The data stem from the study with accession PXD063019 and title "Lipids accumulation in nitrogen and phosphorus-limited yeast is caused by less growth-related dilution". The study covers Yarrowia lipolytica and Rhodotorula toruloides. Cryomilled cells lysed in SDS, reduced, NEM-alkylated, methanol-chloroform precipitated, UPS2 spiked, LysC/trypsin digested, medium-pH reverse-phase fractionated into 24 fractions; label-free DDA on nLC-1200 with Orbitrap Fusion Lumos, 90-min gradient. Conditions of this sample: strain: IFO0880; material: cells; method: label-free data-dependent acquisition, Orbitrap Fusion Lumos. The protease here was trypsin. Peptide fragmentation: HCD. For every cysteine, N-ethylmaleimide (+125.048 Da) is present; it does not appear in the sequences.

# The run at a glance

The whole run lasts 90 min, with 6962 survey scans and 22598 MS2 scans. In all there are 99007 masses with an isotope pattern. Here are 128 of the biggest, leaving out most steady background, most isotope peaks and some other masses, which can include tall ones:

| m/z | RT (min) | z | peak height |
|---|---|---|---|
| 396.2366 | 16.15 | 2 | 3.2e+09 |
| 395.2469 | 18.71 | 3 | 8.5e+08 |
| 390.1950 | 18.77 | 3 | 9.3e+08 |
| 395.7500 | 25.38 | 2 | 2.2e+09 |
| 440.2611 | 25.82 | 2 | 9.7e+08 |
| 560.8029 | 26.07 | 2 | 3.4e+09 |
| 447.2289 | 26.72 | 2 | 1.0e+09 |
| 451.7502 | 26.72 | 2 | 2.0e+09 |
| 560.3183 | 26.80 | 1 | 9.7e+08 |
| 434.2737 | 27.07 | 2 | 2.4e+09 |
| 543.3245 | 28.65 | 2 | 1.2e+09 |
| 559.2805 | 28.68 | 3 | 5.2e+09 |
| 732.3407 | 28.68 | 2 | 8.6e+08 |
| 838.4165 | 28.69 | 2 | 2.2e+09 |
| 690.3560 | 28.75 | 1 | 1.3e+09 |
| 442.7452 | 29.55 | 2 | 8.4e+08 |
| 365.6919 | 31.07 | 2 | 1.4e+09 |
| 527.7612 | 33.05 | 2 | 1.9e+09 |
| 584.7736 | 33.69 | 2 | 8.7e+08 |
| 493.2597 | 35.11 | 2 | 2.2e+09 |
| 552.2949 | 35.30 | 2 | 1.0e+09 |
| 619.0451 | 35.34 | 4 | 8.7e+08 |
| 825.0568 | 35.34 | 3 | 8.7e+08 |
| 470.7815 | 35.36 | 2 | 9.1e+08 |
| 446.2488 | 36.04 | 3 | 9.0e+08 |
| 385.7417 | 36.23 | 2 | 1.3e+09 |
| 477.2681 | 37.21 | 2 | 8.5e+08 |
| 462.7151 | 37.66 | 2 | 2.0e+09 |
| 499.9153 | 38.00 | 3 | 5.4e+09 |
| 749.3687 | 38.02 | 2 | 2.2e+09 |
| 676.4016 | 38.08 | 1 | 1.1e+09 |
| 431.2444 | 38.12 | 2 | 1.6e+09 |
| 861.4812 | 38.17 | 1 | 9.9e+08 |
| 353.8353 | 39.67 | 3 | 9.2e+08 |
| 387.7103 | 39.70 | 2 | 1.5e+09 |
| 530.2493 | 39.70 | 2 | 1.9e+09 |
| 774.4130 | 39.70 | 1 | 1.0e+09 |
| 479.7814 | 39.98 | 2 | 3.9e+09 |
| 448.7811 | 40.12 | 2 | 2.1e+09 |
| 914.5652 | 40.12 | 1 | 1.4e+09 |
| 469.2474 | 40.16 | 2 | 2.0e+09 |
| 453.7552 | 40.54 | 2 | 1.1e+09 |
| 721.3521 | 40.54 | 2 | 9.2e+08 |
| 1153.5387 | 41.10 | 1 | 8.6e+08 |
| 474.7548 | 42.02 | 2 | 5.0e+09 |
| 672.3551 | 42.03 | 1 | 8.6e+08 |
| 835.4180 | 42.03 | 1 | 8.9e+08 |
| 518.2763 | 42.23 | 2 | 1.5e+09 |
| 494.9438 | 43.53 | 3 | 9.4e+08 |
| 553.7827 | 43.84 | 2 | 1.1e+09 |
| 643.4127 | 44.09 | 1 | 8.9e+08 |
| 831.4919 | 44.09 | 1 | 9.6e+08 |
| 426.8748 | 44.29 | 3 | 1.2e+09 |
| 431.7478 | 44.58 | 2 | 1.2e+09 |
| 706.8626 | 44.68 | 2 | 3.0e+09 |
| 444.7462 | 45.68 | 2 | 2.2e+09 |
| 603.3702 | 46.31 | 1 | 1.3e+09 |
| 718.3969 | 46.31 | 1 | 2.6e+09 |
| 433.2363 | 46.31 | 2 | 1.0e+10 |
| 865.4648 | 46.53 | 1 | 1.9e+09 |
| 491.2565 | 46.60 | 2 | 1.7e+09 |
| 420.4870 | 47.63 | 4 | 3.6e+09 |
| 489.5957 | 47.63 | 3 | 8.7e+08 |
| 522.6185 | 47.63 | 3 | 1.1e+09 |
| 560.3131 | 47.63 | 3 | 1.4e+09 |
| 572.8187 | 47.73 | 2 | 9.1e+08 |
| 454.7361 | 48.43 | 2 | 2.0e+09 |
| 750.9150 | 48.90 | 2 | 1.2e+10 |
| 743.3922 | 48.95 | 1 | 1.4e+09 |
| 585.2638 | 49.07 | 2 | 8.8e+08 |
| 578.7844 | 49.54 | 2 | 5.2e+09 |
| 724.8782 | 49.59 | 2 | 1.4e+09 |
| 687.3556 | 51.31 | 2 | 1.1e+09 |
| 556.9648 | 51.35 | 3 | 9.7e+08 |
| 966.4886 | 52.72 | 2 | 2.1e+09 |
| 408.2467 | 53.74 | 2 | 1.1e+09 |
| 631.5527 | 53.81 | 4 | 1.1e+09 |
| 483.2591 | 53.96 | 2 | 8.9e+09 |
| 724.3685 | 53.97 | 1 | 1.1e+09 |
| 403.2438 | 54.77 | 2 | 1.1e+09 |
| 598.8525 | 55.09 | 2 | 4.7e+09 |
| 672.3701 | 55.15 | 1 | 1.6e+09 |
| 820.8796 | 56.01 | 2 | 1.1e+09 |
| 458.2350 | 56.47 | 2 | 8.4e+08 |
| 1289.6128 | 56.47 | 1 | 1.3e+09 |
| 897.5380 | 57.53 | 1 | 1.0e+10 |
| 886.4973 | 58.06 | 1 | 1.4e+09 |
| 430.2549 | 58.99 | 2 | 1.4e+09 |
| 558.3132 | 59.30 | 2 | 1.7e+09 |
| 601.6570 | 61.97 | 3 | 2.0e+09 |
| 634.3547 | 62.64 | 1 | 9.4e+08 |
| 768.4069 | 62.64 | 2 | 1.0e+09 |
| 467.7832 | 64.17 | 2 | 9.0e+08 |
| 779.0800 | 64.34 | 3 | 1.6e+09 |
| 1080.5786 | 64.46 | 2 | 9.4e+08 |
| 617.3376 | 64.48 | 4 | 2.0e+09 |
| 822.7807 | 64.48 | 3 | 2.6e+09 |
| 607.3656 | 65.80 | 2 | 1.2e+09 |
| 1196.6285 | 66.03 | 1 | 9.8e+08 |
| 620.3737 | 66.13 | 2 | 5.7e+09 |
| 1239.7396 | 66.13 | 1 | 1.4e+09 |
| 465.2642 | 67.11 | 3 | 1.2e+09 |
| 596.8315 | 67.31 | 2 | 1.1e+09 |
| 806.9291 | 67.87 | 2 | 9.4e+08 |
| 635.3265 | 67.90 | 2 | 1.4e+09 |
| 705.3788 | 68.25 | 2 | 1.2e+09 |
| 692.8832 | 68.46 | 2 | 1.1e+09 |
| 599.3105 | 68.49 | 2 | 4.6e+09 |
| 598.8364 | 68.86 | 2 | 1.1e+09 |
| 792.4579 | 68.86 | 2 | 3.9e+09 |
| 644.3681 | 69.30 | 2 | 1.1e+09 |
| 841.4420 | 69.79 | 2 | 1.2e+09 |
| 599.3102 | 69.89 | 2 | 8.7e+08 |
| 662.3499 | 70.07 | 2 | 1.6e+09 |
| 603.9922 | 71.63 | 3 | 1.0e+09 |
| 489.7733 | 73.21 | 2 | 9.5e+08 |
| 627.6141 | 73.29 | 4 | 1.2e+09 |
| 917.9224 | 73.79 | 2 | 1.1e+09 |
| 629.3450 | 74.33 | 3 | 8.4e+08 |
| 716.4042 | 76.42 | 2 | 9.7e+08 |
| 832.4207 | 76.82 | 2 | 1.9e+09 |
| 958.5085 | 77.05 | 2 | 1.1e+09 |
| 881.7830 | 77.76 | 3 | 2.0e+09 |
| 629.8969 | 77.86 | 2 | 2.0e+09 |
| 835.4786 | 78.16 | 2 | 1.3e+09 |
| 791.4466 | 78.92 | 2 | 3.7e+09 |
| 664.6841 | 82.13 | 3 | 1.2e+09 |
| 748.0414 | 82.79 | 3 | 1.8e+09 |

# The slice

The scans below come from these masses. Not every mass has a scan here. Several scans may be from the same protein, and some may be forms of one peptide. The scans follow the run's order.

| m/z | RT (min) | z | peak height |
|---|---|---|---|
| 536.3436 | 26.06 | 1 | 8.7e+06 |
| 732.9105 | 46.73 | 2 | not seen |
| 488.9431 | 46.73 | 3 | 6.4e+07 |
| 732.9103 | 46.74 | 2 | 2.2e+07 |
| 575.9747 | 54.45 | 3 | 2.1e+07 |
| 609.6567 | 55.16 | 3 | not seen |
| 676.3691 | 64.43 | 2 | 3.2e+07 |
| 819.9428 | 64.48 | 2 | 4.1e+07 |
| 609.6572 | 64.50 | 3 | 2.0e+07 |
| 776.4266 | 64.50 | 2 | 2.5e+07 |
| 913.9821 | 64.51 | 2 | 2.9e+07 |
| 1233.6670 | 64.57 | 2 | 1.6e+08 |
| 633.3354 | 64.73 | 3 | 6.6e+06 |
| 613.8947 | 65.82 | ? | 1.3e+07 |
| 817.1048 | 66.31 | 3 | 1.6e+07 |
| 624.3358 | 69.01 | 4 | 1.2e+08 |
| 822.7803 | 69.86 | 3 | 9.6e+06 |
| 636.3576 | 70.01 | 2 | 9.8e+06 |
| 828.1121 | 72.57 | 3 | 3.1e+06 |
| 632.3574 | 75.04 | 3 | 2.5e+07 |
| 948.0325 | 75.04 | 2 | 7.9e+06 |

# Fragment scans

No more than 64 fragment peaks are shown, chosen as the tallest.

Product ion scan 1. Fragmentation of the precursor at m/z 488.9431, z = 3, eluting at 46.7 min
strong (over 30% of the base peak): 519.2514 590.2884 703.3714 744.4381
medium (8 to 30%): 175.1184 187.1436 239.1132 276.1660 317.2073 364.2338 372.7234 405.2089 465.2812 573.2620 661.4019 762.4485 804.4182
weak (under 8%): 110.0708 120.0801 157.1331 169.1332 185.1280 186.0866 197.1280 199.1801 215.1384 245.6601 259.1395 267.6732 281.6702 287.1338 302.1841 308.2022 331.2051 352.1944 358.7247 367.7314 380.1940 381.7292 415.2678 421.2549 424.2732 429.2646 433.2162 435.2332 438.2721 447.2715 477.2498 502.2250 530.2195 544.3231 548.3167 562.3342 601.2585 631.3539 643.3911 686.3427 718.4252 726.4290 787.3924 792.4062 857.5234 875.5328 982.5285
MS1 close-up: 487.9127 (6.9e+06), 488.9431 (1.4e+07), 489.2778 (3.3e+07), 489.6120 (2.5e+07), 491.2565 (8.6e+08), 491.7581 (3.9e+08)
Labelled peaks:
- H immonium, 110.0708
- int. LA-CO, 157.1331
- int. PV-CO, 169.1332
- y1, 175.1184
- int. LA, 185.1280
- int. AN, 186.0866
- int. TL-CO, 187.1436
- int. PV, 197.1280
- a2, 199.1801
- int. TL, 215.1384
- int. HT, 239.1132
- y2-NH3, 259.1395
- y2, 276.1660
- b5(2+), 281.6702
- y5-NH3(2+), 287.1338
- b6(2+), 331.2051
- int. LHT, 352.1944
- b3, 364.2338
- b7-H2O(2+), 372.7234
- b7(2+), 381.7292
- y3, 405.2089
- b8-H2O(2+), 429.2646
- int. HTPV, 435.2332
- b8(2+), 438.2721
- b4-H2O, 447.2715
- b4, 465.2812
- y4-NH3, 502.2250
- y4, 519.2514
- b5-H2O, 544.3231
- b5, 562.3342
- y5-NH3, 573.2620
- y5, 590.2884
- b6-H2O, 643.3911
- b6, 661.4019
- y6-NH3, 686.3427
- y6, 703.3714
- b7-H2O, 744.4381
- b7, 762.4485
- y7-NH3, 787.3924
- y7, 804.4182
- b8-H2O, 857.5234
- b8, 875.5328
- y9-H2O, 982.5285
Proposed peptide: LLHTPVTLANETR 99%
Protein: 5-methyltetrahydropteroyltriglutamate--homocysteine S-methyltransferase (AAT19DRAFT_9825, A0A2T0A131)

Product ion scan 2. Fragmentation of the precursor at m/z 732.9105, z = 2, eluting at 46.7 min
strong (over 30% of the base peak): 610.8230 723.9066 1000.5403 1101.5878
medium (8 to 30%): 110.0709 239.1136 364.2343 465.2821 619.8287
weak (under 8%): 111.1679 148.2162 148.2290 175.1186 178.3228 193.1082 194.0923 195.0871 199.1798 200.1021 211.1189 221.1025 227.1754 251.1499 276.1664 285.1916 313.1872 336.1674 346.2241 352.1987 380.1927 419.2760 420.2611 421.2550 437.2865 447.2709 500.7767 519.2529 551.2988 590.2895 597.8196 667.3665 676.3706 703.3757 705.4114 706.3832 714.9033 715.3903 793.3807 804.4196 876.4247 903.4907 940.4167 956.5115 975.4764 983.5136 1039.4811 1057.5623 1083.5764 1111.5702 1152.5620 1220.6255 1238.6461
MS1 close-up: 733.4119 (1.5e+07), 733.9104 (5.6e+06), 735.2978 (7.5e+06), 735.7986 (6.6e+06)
Same neutral mass as scan 1, at another charge and at about the same time. The peaks in common include scan 1's b3, b4, y1, y2, y4, y5, y6 and y7.
Labelled peaks:
- H immonium, 110.0709
- y1, 175.1186
- a2, 199.1798
- int. HT-CO, 211.1189
- int. HT-H2O, 221.1025
- b2, 227.1754
- int. HT, 239.1136
- int. LH, 251.1499
- y2, 276.1664
- int. HTP, 336.1674
- b3-H2O, 346.2241
- int. LHT, 352.1987
- b3, 364.2343
- a4, 437.2865
- b4-H2O, 447.2709
- b4, 465.2821
- y9(2+), 500.7767
- y4, 519.2529
- y10(2+), 551.2988
- y5, 590.2895
- y11-H2O(2+), 610.8230
- y11(2+), 619.8287
- y12-H2O(2+), 667.3665
- y12(2+), 676.3706
- y6, 703.3757
- prec-H2O(2+), 723.9066
- y7, 804.4196
- y8, 903.4907
- y9-NH3, 983.5136
- y9, 1000.5403
- y10-H2O, 1083.5764
- y10, 1101.5878
- y11, 1238.6461
Proposed peptide: LLHTPVTLANETR 99%
Protein: 5-methyltetrahydropteroyltriglutamate--homocysteine S-methyltransferase (AAT19DRAFT_9825, A0A2T0A131)

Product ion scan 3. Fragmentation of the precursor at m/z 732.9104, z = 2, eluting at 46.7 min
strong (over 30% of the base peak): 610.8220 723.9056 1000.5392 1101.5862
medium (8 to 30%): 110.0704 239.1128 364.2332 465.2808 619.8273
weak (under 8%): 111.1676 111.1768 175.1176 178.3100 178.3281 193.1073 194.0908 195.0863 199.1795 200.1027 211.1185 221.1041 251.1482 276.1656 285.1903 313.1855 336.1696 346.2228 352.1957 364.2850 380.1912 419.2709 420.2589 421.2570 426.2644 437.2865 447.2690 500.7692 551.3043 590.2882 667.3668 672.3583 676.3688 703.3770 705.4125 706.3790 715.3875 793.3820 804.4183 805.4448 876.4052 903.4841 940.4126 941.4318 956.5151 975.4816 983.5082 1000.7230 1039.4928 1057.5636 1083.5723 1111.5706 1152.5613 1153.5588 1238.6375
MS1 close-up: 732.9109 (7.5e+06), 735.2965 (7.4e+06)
Same precursor as scan 2 and at about the same time. Shared peaks include that scan's y7, y8, y9, y9(2+), y10, y11, y11(2+) and y12(2+).
Labelled peaks:
- H immonium, 110.0704
- y1, 175.1176
- a2, 199.1795
- int. HT-CO, 211.1185
- int. HT-H2O, 221.1041
- int. HT, 239.1128
- int. LH, 251.1482
- y2, 276.1656
- b3-H2O, 346.2228
- int. LHT, 352.1957
- b3, 364.2332
- a4, 437.2865
- b4-H2O, 447.2690
- b4, 465.2808
- y9(2+), 500.7692
- y5, 590.2882
- y11-H2O(2+), 610.8220
- y11(2+), 619.8273
- y12-H2O(2+), 667.3668
- y12(2+), 676.3688
- y6, 703.3770
- prec-H2O(2+), 723.9056
- y7, 804.4183
- y8, 903.4841
- y9-NH3, 983.5082
- y9, 1000.5392
- y10-H2O, 1083.5723
- y10, 1101.5862
- y11, 1238.6375
Proposed peptide: LLHTPVTLANETR 99%
Protein: 5-methyltetrahydropteroyltriglutamate--homocysteine S-methyltransferase (AAT19DRAFT_9825, A0A2T0A131)

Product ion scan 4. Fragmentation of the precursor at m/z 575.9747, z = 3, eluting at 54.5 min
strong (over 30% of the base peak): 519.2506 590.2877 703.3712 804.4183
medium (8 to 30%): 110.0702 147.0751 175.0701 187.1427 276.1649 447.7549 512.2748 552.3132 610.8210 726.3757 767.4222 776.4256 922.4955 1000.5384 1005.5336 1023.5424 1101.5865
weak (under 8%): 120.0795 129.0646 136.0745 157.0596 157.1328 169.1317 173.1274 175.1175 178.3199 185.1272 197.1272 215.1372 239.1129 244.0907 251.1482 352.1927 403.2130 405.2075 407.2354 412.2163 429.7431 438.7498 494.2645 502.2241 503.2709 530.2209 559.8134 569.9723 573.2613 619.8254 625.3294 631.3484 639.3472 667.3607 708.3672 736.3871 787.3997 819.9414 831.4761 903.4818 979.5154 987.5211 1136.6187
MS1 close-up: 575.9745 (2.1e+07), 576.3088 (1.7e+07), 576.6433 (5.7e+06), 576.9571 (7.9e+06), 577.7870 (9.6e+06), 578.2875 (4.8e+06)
Relative to scan 1, the neutral mass is about 261.09 Da heavier. Recurring here: that scan's y1, y2, y3, y4, y5, y6 and y7. Shifted by that mass, divided by the ion's charge: that scan's b3 to 625.3294 (b6 here), b4 to 726.3757 (b7 here), b5(2+) to 412.2163 (b8(2+) here), b6 to 922.4955 (b9 here), b7 to 1023.5424 (b10 here).
Labelled peaks:
- H immonium, 110.0702
- a2, 147.0751
- b2-H2O, 157.0596
- int. LA-CO, 157.1328
- int. PV-CO, 169.1317
- b2, 175.0701
- y1, 175.1175
- int. LA, 185.1272
- int. TL-CO, 187.1427
- int. PV, 197.1272
- int. TL, 215.1372
- int. HT, 239.1129
- b3-H2O, 244.0907
- int. LH, 251.1482
- y2, 276.1649
- y6(2+), 352.1927
- b8-H2O(2+), 403.2130
- y3, 405.2075
- b8(2+), 412.2163
- y4-NH3, 502.2241
- b10-H2O(2+), 503.2709
- b10(2+), 512.2748
- y4, 519.2506
- b11-H2O(2+), 559.8134
- prec-H2O(3+), 569.9723
- y5-NH3, 573.2613
- y5, 590.2877
- y11-H2O(2+), 610.8210
- y11(2+), 619.8254
- b6, 625.3294
- y12-H2O(2+), 667.3607
- y6, 703.3712
- b7-H2O, 708.3672
- b7, 726.3757
- y14-H2O(2+), 767.4222
- y14(2+), 776.4256
- y7, 804.4183
- y15(2+), 819.9414
- y8, 903.4818
- b9, 922.4955
- y9, 1000.5384
- b10-H2O, 1005.5336
- b10, 1023.5424
- y10, 1101.5865
- b11, 1136.6187
Proposed peptide: SSSLLHTPVTLANETR 99%
Protein: 5-methyltetrahydropteroyltriglutamate--homocysteine S-methyltransferase (AAT19DRAFT_9825, A0A2T0A131)

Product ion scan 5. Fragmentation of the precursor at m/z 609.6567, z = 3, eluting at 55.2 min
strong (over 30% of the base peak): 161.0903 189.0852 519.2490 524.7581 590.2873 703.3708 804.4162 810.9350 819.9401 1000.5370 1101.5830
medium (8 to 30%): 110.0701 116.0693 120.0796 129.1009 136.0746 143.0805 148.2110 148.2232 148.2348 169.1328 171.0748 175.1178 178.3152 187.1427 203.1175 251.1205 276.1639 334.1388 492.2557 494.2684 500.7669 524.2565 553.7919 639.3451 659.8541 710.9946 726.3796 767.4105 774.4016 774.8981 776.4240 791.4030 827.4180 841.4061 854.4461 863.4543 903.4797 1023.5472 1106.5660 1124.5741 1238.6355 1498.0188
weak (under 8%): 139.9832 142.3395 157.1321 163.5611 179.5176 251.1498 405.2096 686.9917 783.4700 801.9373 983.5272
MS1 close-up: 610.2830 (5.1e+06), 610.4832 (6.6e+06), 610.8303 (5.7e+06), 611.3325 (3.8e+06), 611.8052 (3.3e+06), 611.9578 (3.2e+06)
Compared with scan 4, this peptide measures about 101.05 Da heavier. Recurring here: that scan's y5, y6, y7, y8, y9, y10, y14(2+) and y15(2+). Shifted by that mass: scan 4's b6 to 726.3796 (b7 here), b7 to 827.4180 (b8 here), b9 to 1023.5472 (b10 here), b10 to 1124.5741 (b11 here).
Labelled peaks:
- H immonium, 110.0701
- a2, 161.0903
- b2-H2O, 171.0748
- y1, 175.1178
- b2, 189.0852
- y4-H2O(2+), 251.1205
- int. LH, 251.1498
- y2, 276.1639
- y3, 405.2096
- y9-NH3(2+), 492.2557
- y9(2+), 500.7669
- y4, 519.2490
- b11-H2O(2+), 553.7919
- y5, 590.2873
- y6, 703.3708
- b7, 726.3796
- y14-H2O(2+), 767.4105
- y14(2+), 776.4240
- y7, 804.4162
- y15-H2O(2+), 810.9350
- y15(2+), 819.9401
- b8, 827.4180
- y16-H2O(2+), 854.4461
- y16(2+), 863.4543
- y8, 903.4797
- y9-NH3, 983.5272
- y9, 1000.5370
- b10, 1023.5472
- y10, 1101.5830
- b11-H2O, 1106.5660
- b11, 1124.5741
- y11, 1238.6355
Proposed peptide: TSSSLLHTPVTLANETR 99%
Protein: 5-methyltetrahydropteroyltriglutamate--homocysteine S-methyltransferase (AAT19DRAFT_9825, A0A2T0A131)

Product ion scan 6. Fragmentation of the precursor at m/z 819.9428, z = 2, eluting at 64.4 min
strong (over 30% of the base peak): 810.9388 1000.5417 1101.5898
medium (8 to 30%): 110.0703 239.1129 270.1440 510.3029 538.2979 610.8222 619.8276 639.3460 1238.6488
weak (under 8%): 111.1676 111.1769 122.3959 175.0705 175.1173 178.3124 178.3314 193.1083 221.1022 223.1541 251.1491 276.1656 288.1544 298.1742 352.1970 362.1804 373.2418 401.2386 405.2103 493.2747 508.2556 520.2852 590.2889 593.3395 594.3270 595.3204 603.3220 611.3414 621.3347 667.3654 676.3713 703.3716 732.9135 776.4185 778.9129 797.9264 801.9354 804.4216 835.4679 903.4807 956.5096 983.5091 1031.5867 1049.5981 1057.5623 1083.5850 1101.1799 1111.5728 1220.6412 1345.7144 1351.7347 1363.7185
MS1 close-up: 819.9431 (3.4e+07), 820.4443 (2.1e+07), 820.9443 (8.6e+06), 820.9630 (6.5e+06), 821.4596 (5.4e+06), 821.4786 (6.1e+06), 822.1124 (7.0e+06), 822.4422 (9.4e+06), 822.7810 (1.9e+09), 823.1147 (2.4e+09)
Compared with scan 4, the neutral mass is about 87.03 Da lighter. Recurring here: that scan's y5, y6, y7, y8, y9, y10, y11(2+) and y14(2+). Shifted by that mass: that scan's b6 to 538.2979 (b5 here), b7 to 639.3460 (b6 here), b9 to 835.4679 (b8 here), b11 to 1049.5981 (b10 here).
Labelled peaks:
- H immonium, 110.0703
- b2, 175.0705
- y1, 175.1173
- int. HT-H2O, 221.1022
- int. LH-CO, 223.1541
- int. HT, 239.1129
- int. LH, 251.1491
- b3-H2O, 270.1440
- y2, 276.1656
- b3, 288.1544
- int. TPV, 298.1742
- int. LHT, 352.1970
- a4, 373.2418
- b4, 401.2386
- y3, 405.2103
- a5, 510.3029
- b5-H2O, 520.2852
- b5, 538.2979
- y5, 590.2889
- y11-H2O(2+), 610.8222
- y11(2+), 619.8276
- b6-H2O, 621.3347
- b6, 639.3460
- y12-H2O(2+), 667.3654
- y12(2+), 676.3713
- y6, 703.3716
- y13(2+), 732.9135
- y14(2+), 776.4185
- y7, 804.4216
- prec-H2O(2+), 810.9388
- b8, 835.4679
- y8, 903.4807
- y9-NH3, 983.5091
- y9, 1000.5417
- b10-H2O, 1031.5867
- b10, 1049.5981
- y10-H2O, 1083.5850
- y10, 1101.5898
- y11-H2O, 1220.6412
- y11, 1238.6488
- b13-H2O, 1345.7144
- y12, 1351.7347
- b13, 1363.7185
Proposed peptide: SSLLHTPVTLANETR 99%
Protein: 5-methyltetrahydropteroyltriglutamate--homocysteine S-methyltransferase (AAT19DRAFT_9825, A0A2T0A131)

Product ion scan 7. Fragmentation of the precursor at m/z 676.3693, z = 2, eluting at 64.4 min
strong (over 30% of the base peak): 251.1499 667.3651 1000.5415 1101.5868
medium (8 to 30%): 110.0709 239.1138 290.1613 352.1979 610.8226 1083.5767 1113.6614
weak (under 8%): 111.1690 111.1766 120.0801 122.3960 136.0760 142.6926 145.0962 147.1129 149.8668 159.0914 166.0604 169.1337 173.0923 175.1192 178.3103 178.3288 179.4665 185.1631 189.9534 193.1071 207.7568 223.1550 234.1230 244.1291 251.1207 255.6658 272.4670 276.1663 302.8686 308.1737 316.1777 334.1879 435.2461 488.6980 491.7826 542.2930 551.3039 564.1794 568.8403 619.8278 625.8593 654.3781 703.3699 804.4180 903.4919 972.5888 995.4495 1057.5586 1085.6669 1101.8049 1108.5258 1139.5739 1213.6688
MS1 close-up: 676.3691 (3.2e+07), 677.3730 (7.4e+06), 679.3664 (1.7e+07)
Compared with scan 3, the neutral mass is about 113.08 Da lighter. Shared peaks include scan 3's y1, y2, y6, y7, y8, y9, y10 and y11(2+). Moved by the same mass: scan 3's b3 to 251.1499 (b2 here), b4 to 352.1979 (b3 here).
Labelled peaks:
- H immonium, 110.0709
- y1, 175.1192
- a2, 223.1550
- int. HT, 239.1138
- b2, 251.1499
- y2, 276.1663
- b6-H2O(2+), 316.1777
- b3-H2O, 334.1879
- b3, 352.1979
- y10-H2O(2+), 542.2930
- y10(2+), 551.3039
- y11-H2O(2+), 610.8226
- y11(2+), 619.8278
- prec-H2O(2+), 667.3651
- y6, 703.3699
- y7, 804.4180
- y8, 903.4919
- y9, 1000.5415
- y10-H2O, 1083.5767
- y10, 1101.5868
Proposed peptide: LHTPVTLANETR 99%
Protein: 5-methyltetrahydropteroyltriglutamate--homocysteine S-methyltransferase (AAT19DRAFT_9825, A0A2T0A131)

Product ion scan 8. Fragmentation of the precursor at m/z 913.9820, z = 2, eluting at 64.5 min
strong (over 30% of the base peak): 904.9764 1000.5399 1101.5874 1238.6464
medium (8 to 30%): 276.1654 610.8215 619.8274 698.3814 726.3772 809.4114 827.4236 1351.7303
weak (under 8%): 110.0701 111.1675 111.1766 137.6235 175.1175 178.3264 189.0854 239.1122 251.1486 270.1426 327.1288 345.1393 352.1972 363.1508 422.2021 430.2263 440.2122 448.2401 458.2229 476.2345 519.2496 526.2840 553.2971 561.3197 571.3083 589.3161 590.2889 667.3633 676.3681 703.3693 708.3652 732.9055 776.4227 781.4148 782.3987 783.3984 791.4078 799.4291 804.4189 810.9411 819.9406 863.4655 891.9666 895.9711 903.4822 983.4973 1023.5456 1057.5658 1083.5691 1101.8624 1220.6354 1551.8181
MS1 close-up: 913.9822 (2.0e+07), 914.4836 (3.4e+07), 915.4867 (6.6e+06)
The same neutral mass as scan 5, at another charge, but 9 min later. Recurring here: that scan's y7, y8, y9, y10, y11, y14(2+), y15(2+) and y16(2+).
Labelled peaks:
- H immonium, 110.0701
- y1, 175.1175
- b2, 189.0854
- int. HT, 239.1122
- int. LH, 251.1486
- y2, 276.1654
- b4-H2O, 345.1393
- int. LHT, 352.1972
- b4, 363.1508
- a5, 448.2401
- b5-H2O, 458.2229
- b5, 476.2345
- y4, 519.2496
- a6, 561.3197
- b6-H2O, 571.3083
- b6, 589.3161
- y5, 590.2889
- y11-H2O(2+), 610.8215
- y11(2+), 619.8274
- y12-H2O(2+), 667.3633
- y12(2+), 676.3681
- a7, 698.3814
- y6, 703.3693
- b7-H2O, 708.3652
- b7, 726.3772
- y13(2+), 732.9055
- y14(2+), 776.4227
- a8, 799.4291
- y7, 804.4189
- b8-H2O, 809.4114
- y15-H2O(2+), 810.9411
- y15(2+), 819.9406
- b8, 827.4236
- y16(2+), 863.4655
- y8, 903.4822
- prec-H2O(2+), 904.9764
- y9, 1000.5399
- b10, 1023.5456
- y10-H2O, 1083.5691
- y10, 1101.5874
- y11-H2O, 1220.6354
- y11, 1238.6464
- y12, 1351.7303
Proposed peptide: TSSSLLHTPVTLANETR 99%
Protein: 5-methyltetrahydropteroyltriglutamate--homocysteine S-methyltransferase (AAT19DRAFT_9825, A0A2T0A131)

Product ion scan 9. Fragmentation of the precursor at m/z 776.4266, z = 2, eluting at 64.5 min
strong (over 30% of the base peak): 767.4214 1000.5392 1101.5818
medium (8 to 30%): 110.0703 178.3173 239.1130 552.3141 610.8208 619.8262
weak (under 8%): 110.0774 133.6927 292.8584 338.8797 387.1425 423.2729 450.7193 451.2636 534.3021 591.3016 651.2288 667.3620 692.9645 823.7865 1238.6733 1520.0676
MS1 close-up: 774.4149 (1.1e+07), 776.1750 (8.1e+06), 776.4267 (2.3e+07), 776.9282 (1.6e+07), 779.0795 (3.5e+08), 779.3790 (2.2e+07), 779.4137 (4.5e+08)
Compared with scan 2, the neutral mass is about 87.03 Da heavier. The peaks in common include that scan's y9, y10 and y11(2+). Moved by the same mass: scan 2's b3 to 451.2636 (b4 here), b4 to 552.3141 (b5 here).
Labelled peaks:
- H immonium, 110.0703
- int. HT, 239.1130
- a4, 423.2729
- b4, 451.2636
- b5-H2O, 534.3021
- b5, 552.3141
- y11-H2O(2+), 610.8208
- y11(2+), 619.8262
- y12-H2O(2+), 667.3620
- prec-H2O(2+), 767.4214
- y9, 1000.5392
- y10, 1101.5818
Proposed peptide: SLLHTPVTLANETR 60%
Protein: 5-methyltetrahydropteroyltriglutamate--homocysteine S-methyltransferase (AAT19DRAFT_9825, A0A2T0A131), if the peptide is right

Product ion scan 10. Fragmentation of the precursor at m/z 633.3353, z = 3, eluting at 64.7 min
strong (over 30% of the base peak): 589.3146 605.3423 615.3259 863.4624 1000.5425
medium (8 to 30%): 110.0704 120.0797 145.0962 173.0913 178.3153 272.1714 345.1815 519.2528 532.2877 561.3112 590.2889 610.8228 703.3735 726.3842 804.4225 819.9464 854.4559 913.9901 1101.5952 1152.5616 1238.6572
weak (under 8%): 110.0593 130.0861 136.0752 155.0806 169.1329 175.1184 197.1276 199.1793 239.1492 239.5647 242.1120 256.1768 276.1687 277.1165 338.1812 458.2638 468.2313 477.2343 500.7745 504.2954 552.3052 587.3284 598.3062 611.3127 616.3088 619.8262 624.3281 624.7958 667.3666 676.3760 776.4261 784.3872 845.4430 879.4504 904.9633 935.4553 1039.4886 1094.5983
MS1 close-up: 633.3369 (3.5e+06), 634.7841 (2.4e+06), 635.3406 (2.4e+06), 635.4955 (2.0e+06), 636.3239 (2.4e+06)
Against scan 8, the neutral mass is about 71.03 Da heavier. The peaks in common include scan 8's y9, y10, y11, y11(2+), y12(2+), y14(2+), y15(2+) and y16(2+). Moved by the same mass: that scan's b10 to 1094.5983 (b11 here).
Labelled peaks:
- H immonium, 110.0704
- a2, 145.0962
- b2-H2O, 155.0806
- int. PV-CO, 169.1329
- b2, 173.0913
- y1, 175.1184
- int. PV, 197.1276
- b3-H2O, 242.1120
- y2, 276.1687
- y9(2+), 500.7745
- y4, 519.2528
- b12-H2O(2+), 589.3146
- y5, 590.2889
- y11-H2O(2+), 610.8228
- y11-NH3(2+), 611.3127
- y11(2+), 619.8262
- y12-H2O(2+), 667.3666
- y12(2+), 676.3760
- y6, 703.3735
- y14(2+), 776.4261
- y7, 804.4225
- y15(2+), 819.9464
- y16-H2O(2+), 854.4559
- y16(2+), 863.4624
- y17-H2O(2+), 904.9633
- y17(2+), 913.9901
- y9, 1000.5425
- b11, 1094.5983
- y10, 1101.5952
- y11, 1238.6572
Proposed peptide: ATSSSLLHTPVTLANETR 99%
Protein: 5-methyltetrahydropteroyltriglutamate--homocysteine S-methyltransferase (AAT19DRAFT_9825, A0A2T0A131)

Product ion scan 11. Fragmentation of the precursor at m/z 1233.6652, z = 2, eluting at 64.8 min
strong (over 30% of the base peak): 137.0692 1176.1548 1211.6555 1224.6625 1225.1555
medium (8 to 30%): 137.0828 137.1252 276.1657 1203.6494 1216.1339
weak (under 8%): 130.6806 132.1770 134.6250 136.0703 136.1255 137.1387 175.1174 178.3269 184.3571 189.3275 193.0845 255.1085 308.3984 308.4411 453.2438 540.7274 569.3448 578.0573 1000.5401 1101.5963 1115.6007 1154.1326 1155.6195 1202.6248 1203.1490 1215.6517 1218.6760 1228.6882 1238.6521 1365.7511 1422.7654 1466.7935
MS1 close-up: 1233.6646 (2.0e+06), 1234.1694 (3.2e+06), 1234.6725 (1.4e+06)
Compared with scan 10, this peptide measures about 568.33 Da heavier. Shared peaks include scan 10's y1, y2, y9, y10 and y11.
Labelled peaks:
- y1, 175.1174
- b2-NH3, 255.1085
- y2, 276.1657
- b4-NH3, 453.2438
- b5, 569.3448
- y9, 1000.5401
- y10, 1101.5963
- b11, 1115.6007
- y22(2+), 1176.1548
- b12-NH3, 1211.6555
- prec-H2O(2+), 1224.6625
- prec-NH3(2+), 1225.1555
- b12, 1228.6882
- y11, 1238.6521
- b13, 1365.7511
- b14, 1466.7935
Proposed peptide: DRVVVATSSSLLHTPVTLANETR 90%
Protein: 5-methyltetrahydropteroyltriglutamate--homocysteine S-methyltransferase (AAT19DRAFT_9825, A0A2T0A131)

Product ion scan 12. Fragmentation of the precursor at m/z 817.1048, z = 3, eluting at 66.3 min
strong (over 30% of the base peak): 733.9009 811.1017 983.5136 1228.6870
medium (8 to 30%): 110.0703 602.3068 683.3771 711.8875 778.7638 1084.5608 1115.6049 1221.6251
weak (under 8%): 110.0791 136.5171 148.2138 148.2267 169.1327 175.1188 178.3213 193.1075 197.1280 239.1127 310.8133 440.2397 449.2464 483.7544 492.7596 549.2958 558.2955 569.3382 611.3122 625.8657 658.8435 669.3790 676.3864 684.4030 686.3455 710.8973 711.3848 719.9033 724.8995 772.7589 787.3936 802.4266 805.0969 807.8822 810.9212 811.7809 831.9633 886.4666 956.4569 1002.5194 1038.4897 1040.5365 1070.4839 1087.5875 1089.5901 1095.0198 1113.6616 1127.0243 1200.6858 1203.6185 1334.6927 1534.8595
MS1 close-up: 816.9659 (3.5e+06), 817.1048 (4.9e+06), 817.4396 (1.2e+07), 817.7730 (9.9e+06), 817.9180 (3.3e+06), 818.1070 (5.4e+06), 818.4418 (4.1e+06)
Relative to scan 11, the neutral mass is about 17.02 Da lighter. Recurring here: that scan's b5, b11, b12 and y1. Moved by the same mass: scan 11's y9 to 983.5136, y10 to 1084.5608, y11 to 1221.6251.
Labelled peaks:
- H immonium, 110.0703
- int. PV-CO, 169.1327
- y1, 175.1188
- int. PV, 197.1280
- int. HT, 239.1127
- b9-H2O(2+), 449.2464
- b10-H2O(2+), 492.7596
- b11-H2O(2+), 549.2958
- b5, 569.3382
- y11-H2O(2+), 602.3068
- y11(2+), 611.3122
- b13(2+), 683.3771
- y6, 686.3455
- b14-H2O(2+), 724.8995
- b14(2+), 733.9009
- y22(3+), 778.7638
- y7, 787.3936
- y15-H2O(2+), 802.4266
- prec-H2O(3+), 811.1017
- b16(2+), 831.9633
- y8, 886.4666
- y9, 983.5136
- b10, 1002.5194
- y10, 1084.5608
- y21(2+), 1089.5901
- b11, 1115.6049
- a12, 1200.6858
- y11-H2O, 1203.6185
- y11, 1221.6251
- b12, 1228.6870
- y12, 1334.6927
Proposed peptide: DRVVVATSSSLLHTPVTLAN[Ammonia-loss]ETR 70%
Protein: 5-methyltetrahydropteroyltriglutamate--homocysteine S-methyltransferase (AAT19DRAFT_9825, A0A2T0A131), if the peptide is right

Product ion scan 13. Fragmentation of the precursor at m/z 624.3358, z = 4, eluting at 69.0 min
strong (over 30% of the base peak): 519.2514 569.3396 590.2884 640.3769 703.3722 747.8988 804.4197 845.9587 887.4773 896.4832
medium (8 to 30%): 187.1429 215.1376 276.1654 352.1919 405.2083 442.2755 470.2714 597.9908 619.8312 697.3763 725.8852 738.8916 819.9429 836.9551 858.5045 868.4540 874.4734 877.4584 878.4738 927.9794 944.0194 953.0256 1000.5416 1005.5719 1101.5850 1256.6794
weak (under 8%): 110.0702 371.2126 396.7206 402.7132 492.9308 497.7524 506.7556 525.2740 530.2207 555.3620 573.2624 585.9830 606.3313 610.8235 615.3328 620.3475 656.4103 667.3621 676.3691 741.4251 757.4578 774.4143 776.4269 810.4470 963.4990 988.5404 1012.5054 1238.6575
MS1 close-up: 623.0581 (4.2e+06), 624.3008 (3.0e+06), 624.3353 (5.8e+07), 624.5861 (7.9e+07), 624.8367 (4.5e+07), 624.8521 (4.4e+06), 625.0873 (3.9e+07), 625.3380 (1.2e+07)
Labelled peaks:
- H immonium, 110.0702
- int. TL-CO, 187.1429
- int. TL, 215.1376
- y2, 276.1654
- y6(2+), 352.1919
- b7(2+), 371.2126
- y7(2+), 402.7132
- y3, 405.2083
- a4, 442.2755
- b4, 470.2714
- b10-H2O(2+), 506.7556
- y4, 519.2514
- b5, 569.3396
- y5-NH3, 573.2624
- y5, 590.2884
- b17(3+), 597.9908
- y11-H2O(2+), 610.8235
- y11(2+), 619.8312
- b6, 640.3769
- y12-H2O(2+), 667.3621
- y12(2+), 676.3691
- b13(2+), 697.3763
- y6, 703.3722
- b14-H2O(2+), 738.8916
- b7, 741.4251
- b14(2+), 747.8988
- y14(2+), 776.4269
- y7, 804.4197
- y15(2+), 819.9429
- b16-H2O(2+), 836.9551
- b16(2+), 845.9587
- y16-H2O(2+), 868.4540
- y16(2+), 877.4584
- b17-H2O(2+), 887.4773
- b17(2+), 896.4832
- y17(2+), 927.9794
- b18-H2O(2+), 944.0194
- b18(2+), 953.0256
- y18(2+), 963.4990
- b19(2+), 988.5404
- y9, 1000.5416
- b10-H2O, 1012.5054
- y10, 1101.5850
- y11, 1238.6575
- b12, 1256.6794
Proposed peptide: DRVVVATS[Formyl]SSLLHTPVTLANETR 45%; alternatively DRVVVATSS[Formyl]SLLHTPVTLANETR 40%
The peaks do not settle the modification site.
Protein: 5-methyltetrahydropteroyltriglutamate--homocysteine S-methyltransferase (AAT19DRAFT_9825, A0A2T0A131)

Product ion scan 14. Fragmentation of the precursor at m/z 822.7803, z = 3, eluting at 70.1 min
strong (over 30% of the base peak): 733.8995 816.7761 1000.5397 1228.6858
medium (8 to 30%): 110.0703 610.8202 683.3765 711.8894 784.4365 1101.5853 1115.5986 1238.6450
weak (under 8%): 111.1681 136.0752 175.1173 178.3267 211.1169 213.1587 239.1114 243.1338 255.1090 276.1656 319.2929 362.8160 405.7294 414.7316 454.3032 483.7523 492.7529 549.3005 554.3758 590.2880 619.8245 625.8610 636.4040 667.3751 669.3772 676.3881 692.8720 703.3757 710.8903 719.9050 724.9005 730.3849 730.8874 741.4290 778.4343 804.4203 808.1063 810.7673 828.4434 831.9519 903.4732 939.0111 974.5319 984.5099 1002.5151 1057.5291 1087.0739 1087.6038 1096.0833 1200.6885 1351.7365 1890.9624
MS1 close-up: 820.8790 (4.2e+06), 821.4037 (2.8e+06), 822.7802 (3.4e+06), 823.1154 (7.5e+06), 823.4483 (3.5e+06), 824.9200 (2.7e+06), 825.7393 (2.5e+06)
The same neutral mass as scan 11, at another charge, but 5 min later. The peaks in common include scan 11's b11, b12, y1, y2, y9, y10 and y11.
Labelled peaks:
- H immonium, 110.0703
- y1, 175.1173
- int. HT-CO, 211.1169
- int. HT, 239.1114
- b2-NH3, 255.1090
- y2, 276.1656
- b8-H2O(2+), 405.7294
- b8(2+), 414.7316
- b10-H2O(2+), 492.7529
- b11-H2O(2+), 549.3005
- y5, 590.2880
- y11-H2O(2+), 610.8202
- y11(2+), 619.8245
- b13(2+), 683.3765
- y6, 703.3757
- b14-H2O(2+), 724.9005
- b14(2+), 733.8995
- b7, 741.4290
- y22(3+), 784.4365
- y7, 804.4203
- prec-H2O(3+), 816.7761
- b8, 828.4434
- b16(2+), 831.9519
- y8, 903.4732
- b18(2+), 939.0111
- b19(2+), 974.5319
- b10-H2O, 984.5099
- y9, 1000.5397
- b10, 1002.5151
- b21-H2O(2+), 1087.0739
- a11, 1087.6038
- b21(2+), 1096.0833
- y10, 1101.5853
- b11, 1115.5986
- a12, 1200.6885
- b12, 1228.6858
- y11, 1238.6450
- y12, 1351.7365
Proposed peptide: DRVVVATSSSLLHTPVTLANETR 99%
Protein: 5-methyltetrahydropteroyltriglutamate--homocysteine S-methyltransferase (AAT19DRAFT_9825, A0A2T0A131)

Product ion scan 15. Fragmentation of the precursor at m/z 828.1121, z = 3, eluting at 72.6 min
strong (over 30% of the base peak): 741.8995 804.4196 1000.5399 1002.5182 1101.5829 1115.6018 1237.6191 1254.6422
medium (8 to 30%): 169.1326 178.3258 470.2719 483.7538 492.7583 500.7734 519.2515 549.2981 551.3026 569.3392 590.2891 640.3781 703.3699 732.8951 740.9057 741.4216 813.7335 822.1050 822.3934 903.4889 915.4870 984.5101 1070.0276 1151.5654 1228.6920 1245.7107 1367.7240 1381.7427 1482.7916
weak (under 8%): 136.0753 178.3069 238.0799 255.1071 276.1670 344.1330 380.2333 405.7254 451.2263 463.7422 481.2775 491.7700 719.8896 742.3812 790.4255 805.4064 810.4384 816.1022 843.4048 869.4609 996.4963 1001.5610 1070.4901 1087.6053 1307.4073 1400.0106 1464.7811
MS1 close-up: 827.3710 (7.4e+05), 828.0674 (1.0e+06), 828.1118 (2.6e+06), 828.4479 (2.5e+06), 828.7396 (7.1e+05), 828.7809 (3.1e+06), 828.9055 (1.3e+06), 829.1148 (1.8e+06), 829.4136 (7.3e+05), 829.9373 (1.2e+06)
Compared with scan 14, this peptide measures about 16.00 Da heavier. Recurring here: that scan's b12, y2, y5, y6, y7, y8, y9 and y10. Moved by the same mass, divided by the ion's charge: scan 14's b14(2+) to 741.8995, y11 to 1254.6422, y12 to 1367.7240.
Labelled peaks:
- b2-NH3, 255.1071
- y2, 276.1670
- b8-H2O(2+), 405.7254
- int. H[Oxidation]TPV, 451.2263
- b4, 470.2719
- int. LLH[Oxidation]T, 481.2775
- y9-H2O(2+), 491.7700
- b10-H2O(2+), 492.7583
- y9(2+), 500.7734
- y4, 519.2515
- b11-H2O(2+), 549.2981
- y10(2+), 551.3026
- b5, 569.3392
- y5, 590.2891
- b6, 640.3781
- y6, 703.3699
- b14-H2O(2+), 732.8951
- y13(2+), 740.9057
- b7, 741.4216
- b14(2+), 741.8995
- b15(2+), 790.4255
- y7, 804.4196
- b8-H2O, 810.4384
- prec-H2O(3+), 822.1050
- y8, 903.4889
- b9, 915.4870
- b10-H2O, 984.5101
- y9, 1000.5399
- b10, 1002.5182
- a11, 1087.6053
- y10, 1101.5829
- b11, 1115.6018
- b12, 1228.6920
- y11-NH3, 1237.6191
- y11, 1254.6422
- y12, 1367.7240
- b13, 1381.7427
- b14-H2O, 1464.7811
- b14, 1482.7916
Proposed peptide: DRVVVATSSSLLH[Oxidation]TPVTLANETR 90%
Protein: 5-methyltetrahydropteroyltriglutamate--homocysteine S-methyltransferase (AAT19DRAFT_9825, A0A2T0A131)

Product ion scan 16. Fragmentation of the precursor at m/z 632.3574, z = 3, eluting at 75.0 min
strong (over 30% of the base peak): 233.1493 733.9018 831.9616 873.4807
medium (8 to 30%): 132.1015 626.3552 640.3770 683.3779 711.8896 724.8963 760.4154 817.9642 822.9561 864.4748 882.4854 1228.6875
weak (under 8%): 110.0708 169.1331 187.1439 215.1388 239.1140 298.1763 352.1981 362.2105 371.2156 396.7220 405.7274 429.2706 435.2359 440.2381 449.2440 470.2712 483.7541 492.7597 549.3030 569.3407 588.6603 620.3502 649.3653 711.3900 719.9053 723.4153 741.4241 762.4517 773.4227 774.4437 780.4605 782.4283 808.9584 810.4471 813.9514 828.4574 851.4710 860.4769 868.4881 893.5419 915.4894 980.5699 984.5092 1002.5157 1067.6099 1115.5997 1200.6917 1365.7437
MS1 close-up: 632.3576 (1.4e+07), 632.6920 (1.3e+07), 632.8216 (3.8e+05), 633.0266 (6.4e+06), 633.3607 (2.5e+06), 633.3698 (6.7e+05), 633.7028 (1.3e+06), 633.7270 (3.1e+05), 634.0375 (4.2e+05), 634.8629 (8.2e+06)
Relative to scan 11, the neutral mass is about 571.27 Da lighter. The peaks in common include scan 11's b5, b11, b12 and b13. Shifted by that mass: that scan's y9 to 429.2706 (y4 here).
Labelled peaks:
- H immonium, 110.0708
- y1, 132.1015
- y2-H2O, 215.1388
- y2, 233.1493
- int. HT, 239.1140
- int. TPV, 298.1763
- int. LHT, 352.1981
- b7-H2O(2+), 362.2105
- b7(2+), 371.2156
- b8-H2O(2+), 405.7274
- y4, 429.2706
- int. HTPV, 435.2359
- b9-H2O(2+), 449.2440
- b4, 470.2712
- b10-H2O(2+), 492.7597
- b11-H2O(2+), 549.3030
- b5, 569.3407
- prec-H2O(3+), 626.3552
- b6, 640.3770
- y6-H2O, 649.3653
- b13(2+), 683.3779
- b7-H2O, 723.4153
- b14-H2O(2+), 724.8963
- b14(2+), 733.9018
- b7, 741.4241
- y7-H2O, 762.4517
- b15-H2O(2+), 773.4227
- y7, 780.4605
- b15(2+), 782.4283
- b8-H2O, 810.4471
- b16-H2O(2+), 822.9561
- b8, 828.4574
- b16(2+), 831.9616
- b17-H2O(2+), 873.4807
- b17(2+), 882.4854
- y8, 893.5419
- b9, 915.4894
- y9, 980.5699
- b10-H2O, 984.5092
- b10, 1002.5157
- y10, 1067.6099
- b11, 1115.5997
- a12, 1200.6917
- b12, 1228.6875
- b13, 1365.7437
Proposed peptide: DRVVVATSSSLLHTPVTL 99%
Protein: 5-methyltetrahydropteroyltriglutamate--homocysteine S-methyltransferase (AAT19DRAFT_9825, A0A2T0A131)

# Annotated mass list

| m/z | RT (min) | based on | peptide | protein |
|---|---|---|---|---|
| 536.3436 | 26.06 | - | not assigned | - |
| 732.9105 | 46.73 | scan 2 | LLHTPVTLANETR | 5-methyltetrahydropteroyltriglutamate--homocysteine S-methyltransferase (A0A2T0A131) |
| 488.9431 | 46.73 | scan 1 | LLHTPVTLANETR | 5-methyltetrahydropteroyltriglutamate--homocysteine S-methyltransferase (A0A2T0A131) |
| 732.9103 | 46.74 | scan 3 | LLHTPVTLANETR | 5-methyltetrahydropteroyltriglutamate--homocysteine S-methyltransferase (A0A2T0A131) |
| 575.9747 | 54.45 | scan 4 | SSSLLHTPVTLANETR | 5-methyltetrahydropteroyltriglutamate--homocysteine S-methyltransferase (A0A2T0A131) |
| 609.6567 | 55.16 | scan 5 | TSSSLLHTPVTLANETR | 5-methyltetrahydropteroyltriglutamate--homocysteine S-methyltransferase (A0A2T0A131) |
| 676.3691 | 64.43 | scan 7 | LHTPVTLANETR | 5-methyltetrahydropteroyltriglutamate--homocysteine S-methyltransferase (A0A2T0A131) |
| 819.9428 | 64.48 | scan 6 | SSLLHTPVTLANETR | 5-methyltetrahydropteroyltriglutamate--homocysteine S-methyltransferase (A0A2T0A131) |
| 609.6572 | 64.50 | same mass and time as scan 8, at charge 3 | TSSSLLHTPVTLANETR | 5-methyltetrahydropteroyltriglutamate--homocysteine S-methyltransferase (A0A2T0A131) |
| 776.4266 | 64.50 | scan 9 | SLLHTPVTLANETR (uncertain) | 5-methyltetrahydropteroyltriglutamate--homocysteine S-methyltransferase (A0A2T0A131), if the peptide is right |
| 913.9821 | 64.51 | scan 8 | TSSSLLHTPVTLANETR | 5-methyltetrahydropteroyltriglutamate--homocysteine S-methyltransferase (A0A2T0A131) |
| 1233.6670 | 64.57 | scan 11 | DRVVVATSSSLLHTPVTLANETR | 5-methyltetrahydropteroyltriglutamate--homocysteine S-methyltransferase (A0A2T0A131) |
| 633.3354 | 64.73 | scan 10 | ATSSSLLHTPVTLANETR | 5-methyltetrahydropteroyltriglutamate--homocysteine S-methyltransferase (A0A2T0A131) |
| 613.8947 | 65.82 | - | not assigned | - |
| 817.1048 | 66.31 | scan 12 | DRVVVATSSSLLHTPVTLAN[Ammonia-loss]ETR (uncertain) | 5-methyltetrahydropteroyltriglutamate--homocysteine S-methyltransferase (A0A2T0A131), if the peptide is right |
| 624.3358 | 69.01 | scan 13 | DRVVVATS[Formyl]SSLLHTPVTLANETR (site uncertain) | 5-methyltetrahydropteroyltriglutamate--homocysteine S-methyltransferase (A0A2T0A131) |
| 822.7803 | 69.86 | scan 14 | DRVVVATSSSLLHTPVTLANETR | 5-methyltetrahydropteroyltriglutamate--homocysteine S-methyltransferase (A0A2T0A131) |
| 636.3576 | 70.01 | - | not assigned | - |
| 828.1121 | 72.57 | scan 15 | DRVVVATSSSLLH[Oxidation]TPVTLANETR | 5-methyltetrahydropteroyltriglutamate--homocysteine S-methyltransferase (A0A2T0A131) |
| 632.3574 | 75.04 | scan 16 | DRVVVATSSSLLHTPVTL | 5-methyltetrahydropteroyltriglutamate--homocysteine S-methyltransferase (A0A2T0A131) |
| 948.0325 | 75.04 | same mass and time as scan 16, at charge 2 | DRVVVATSSSLLHTPVTL | 5-methyltetrahydropteroyltriglutamate--homocysteine S-methyltransferase (A0A2T0A131) |

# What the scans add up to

- Scans 1, 2, 3, 4, 5, 6, 7, 8, 10, 11, 13, 14, 15 and 16: 8 peptides of 5-methyltetrahydropteroyltriglutamate--homocysteine S-methyltransferase (AAT19DRAFT_9825, A0A2T0A131). These scans cover residues 325-347 of its 767 residues. Scans 9 and 12 may belong here too.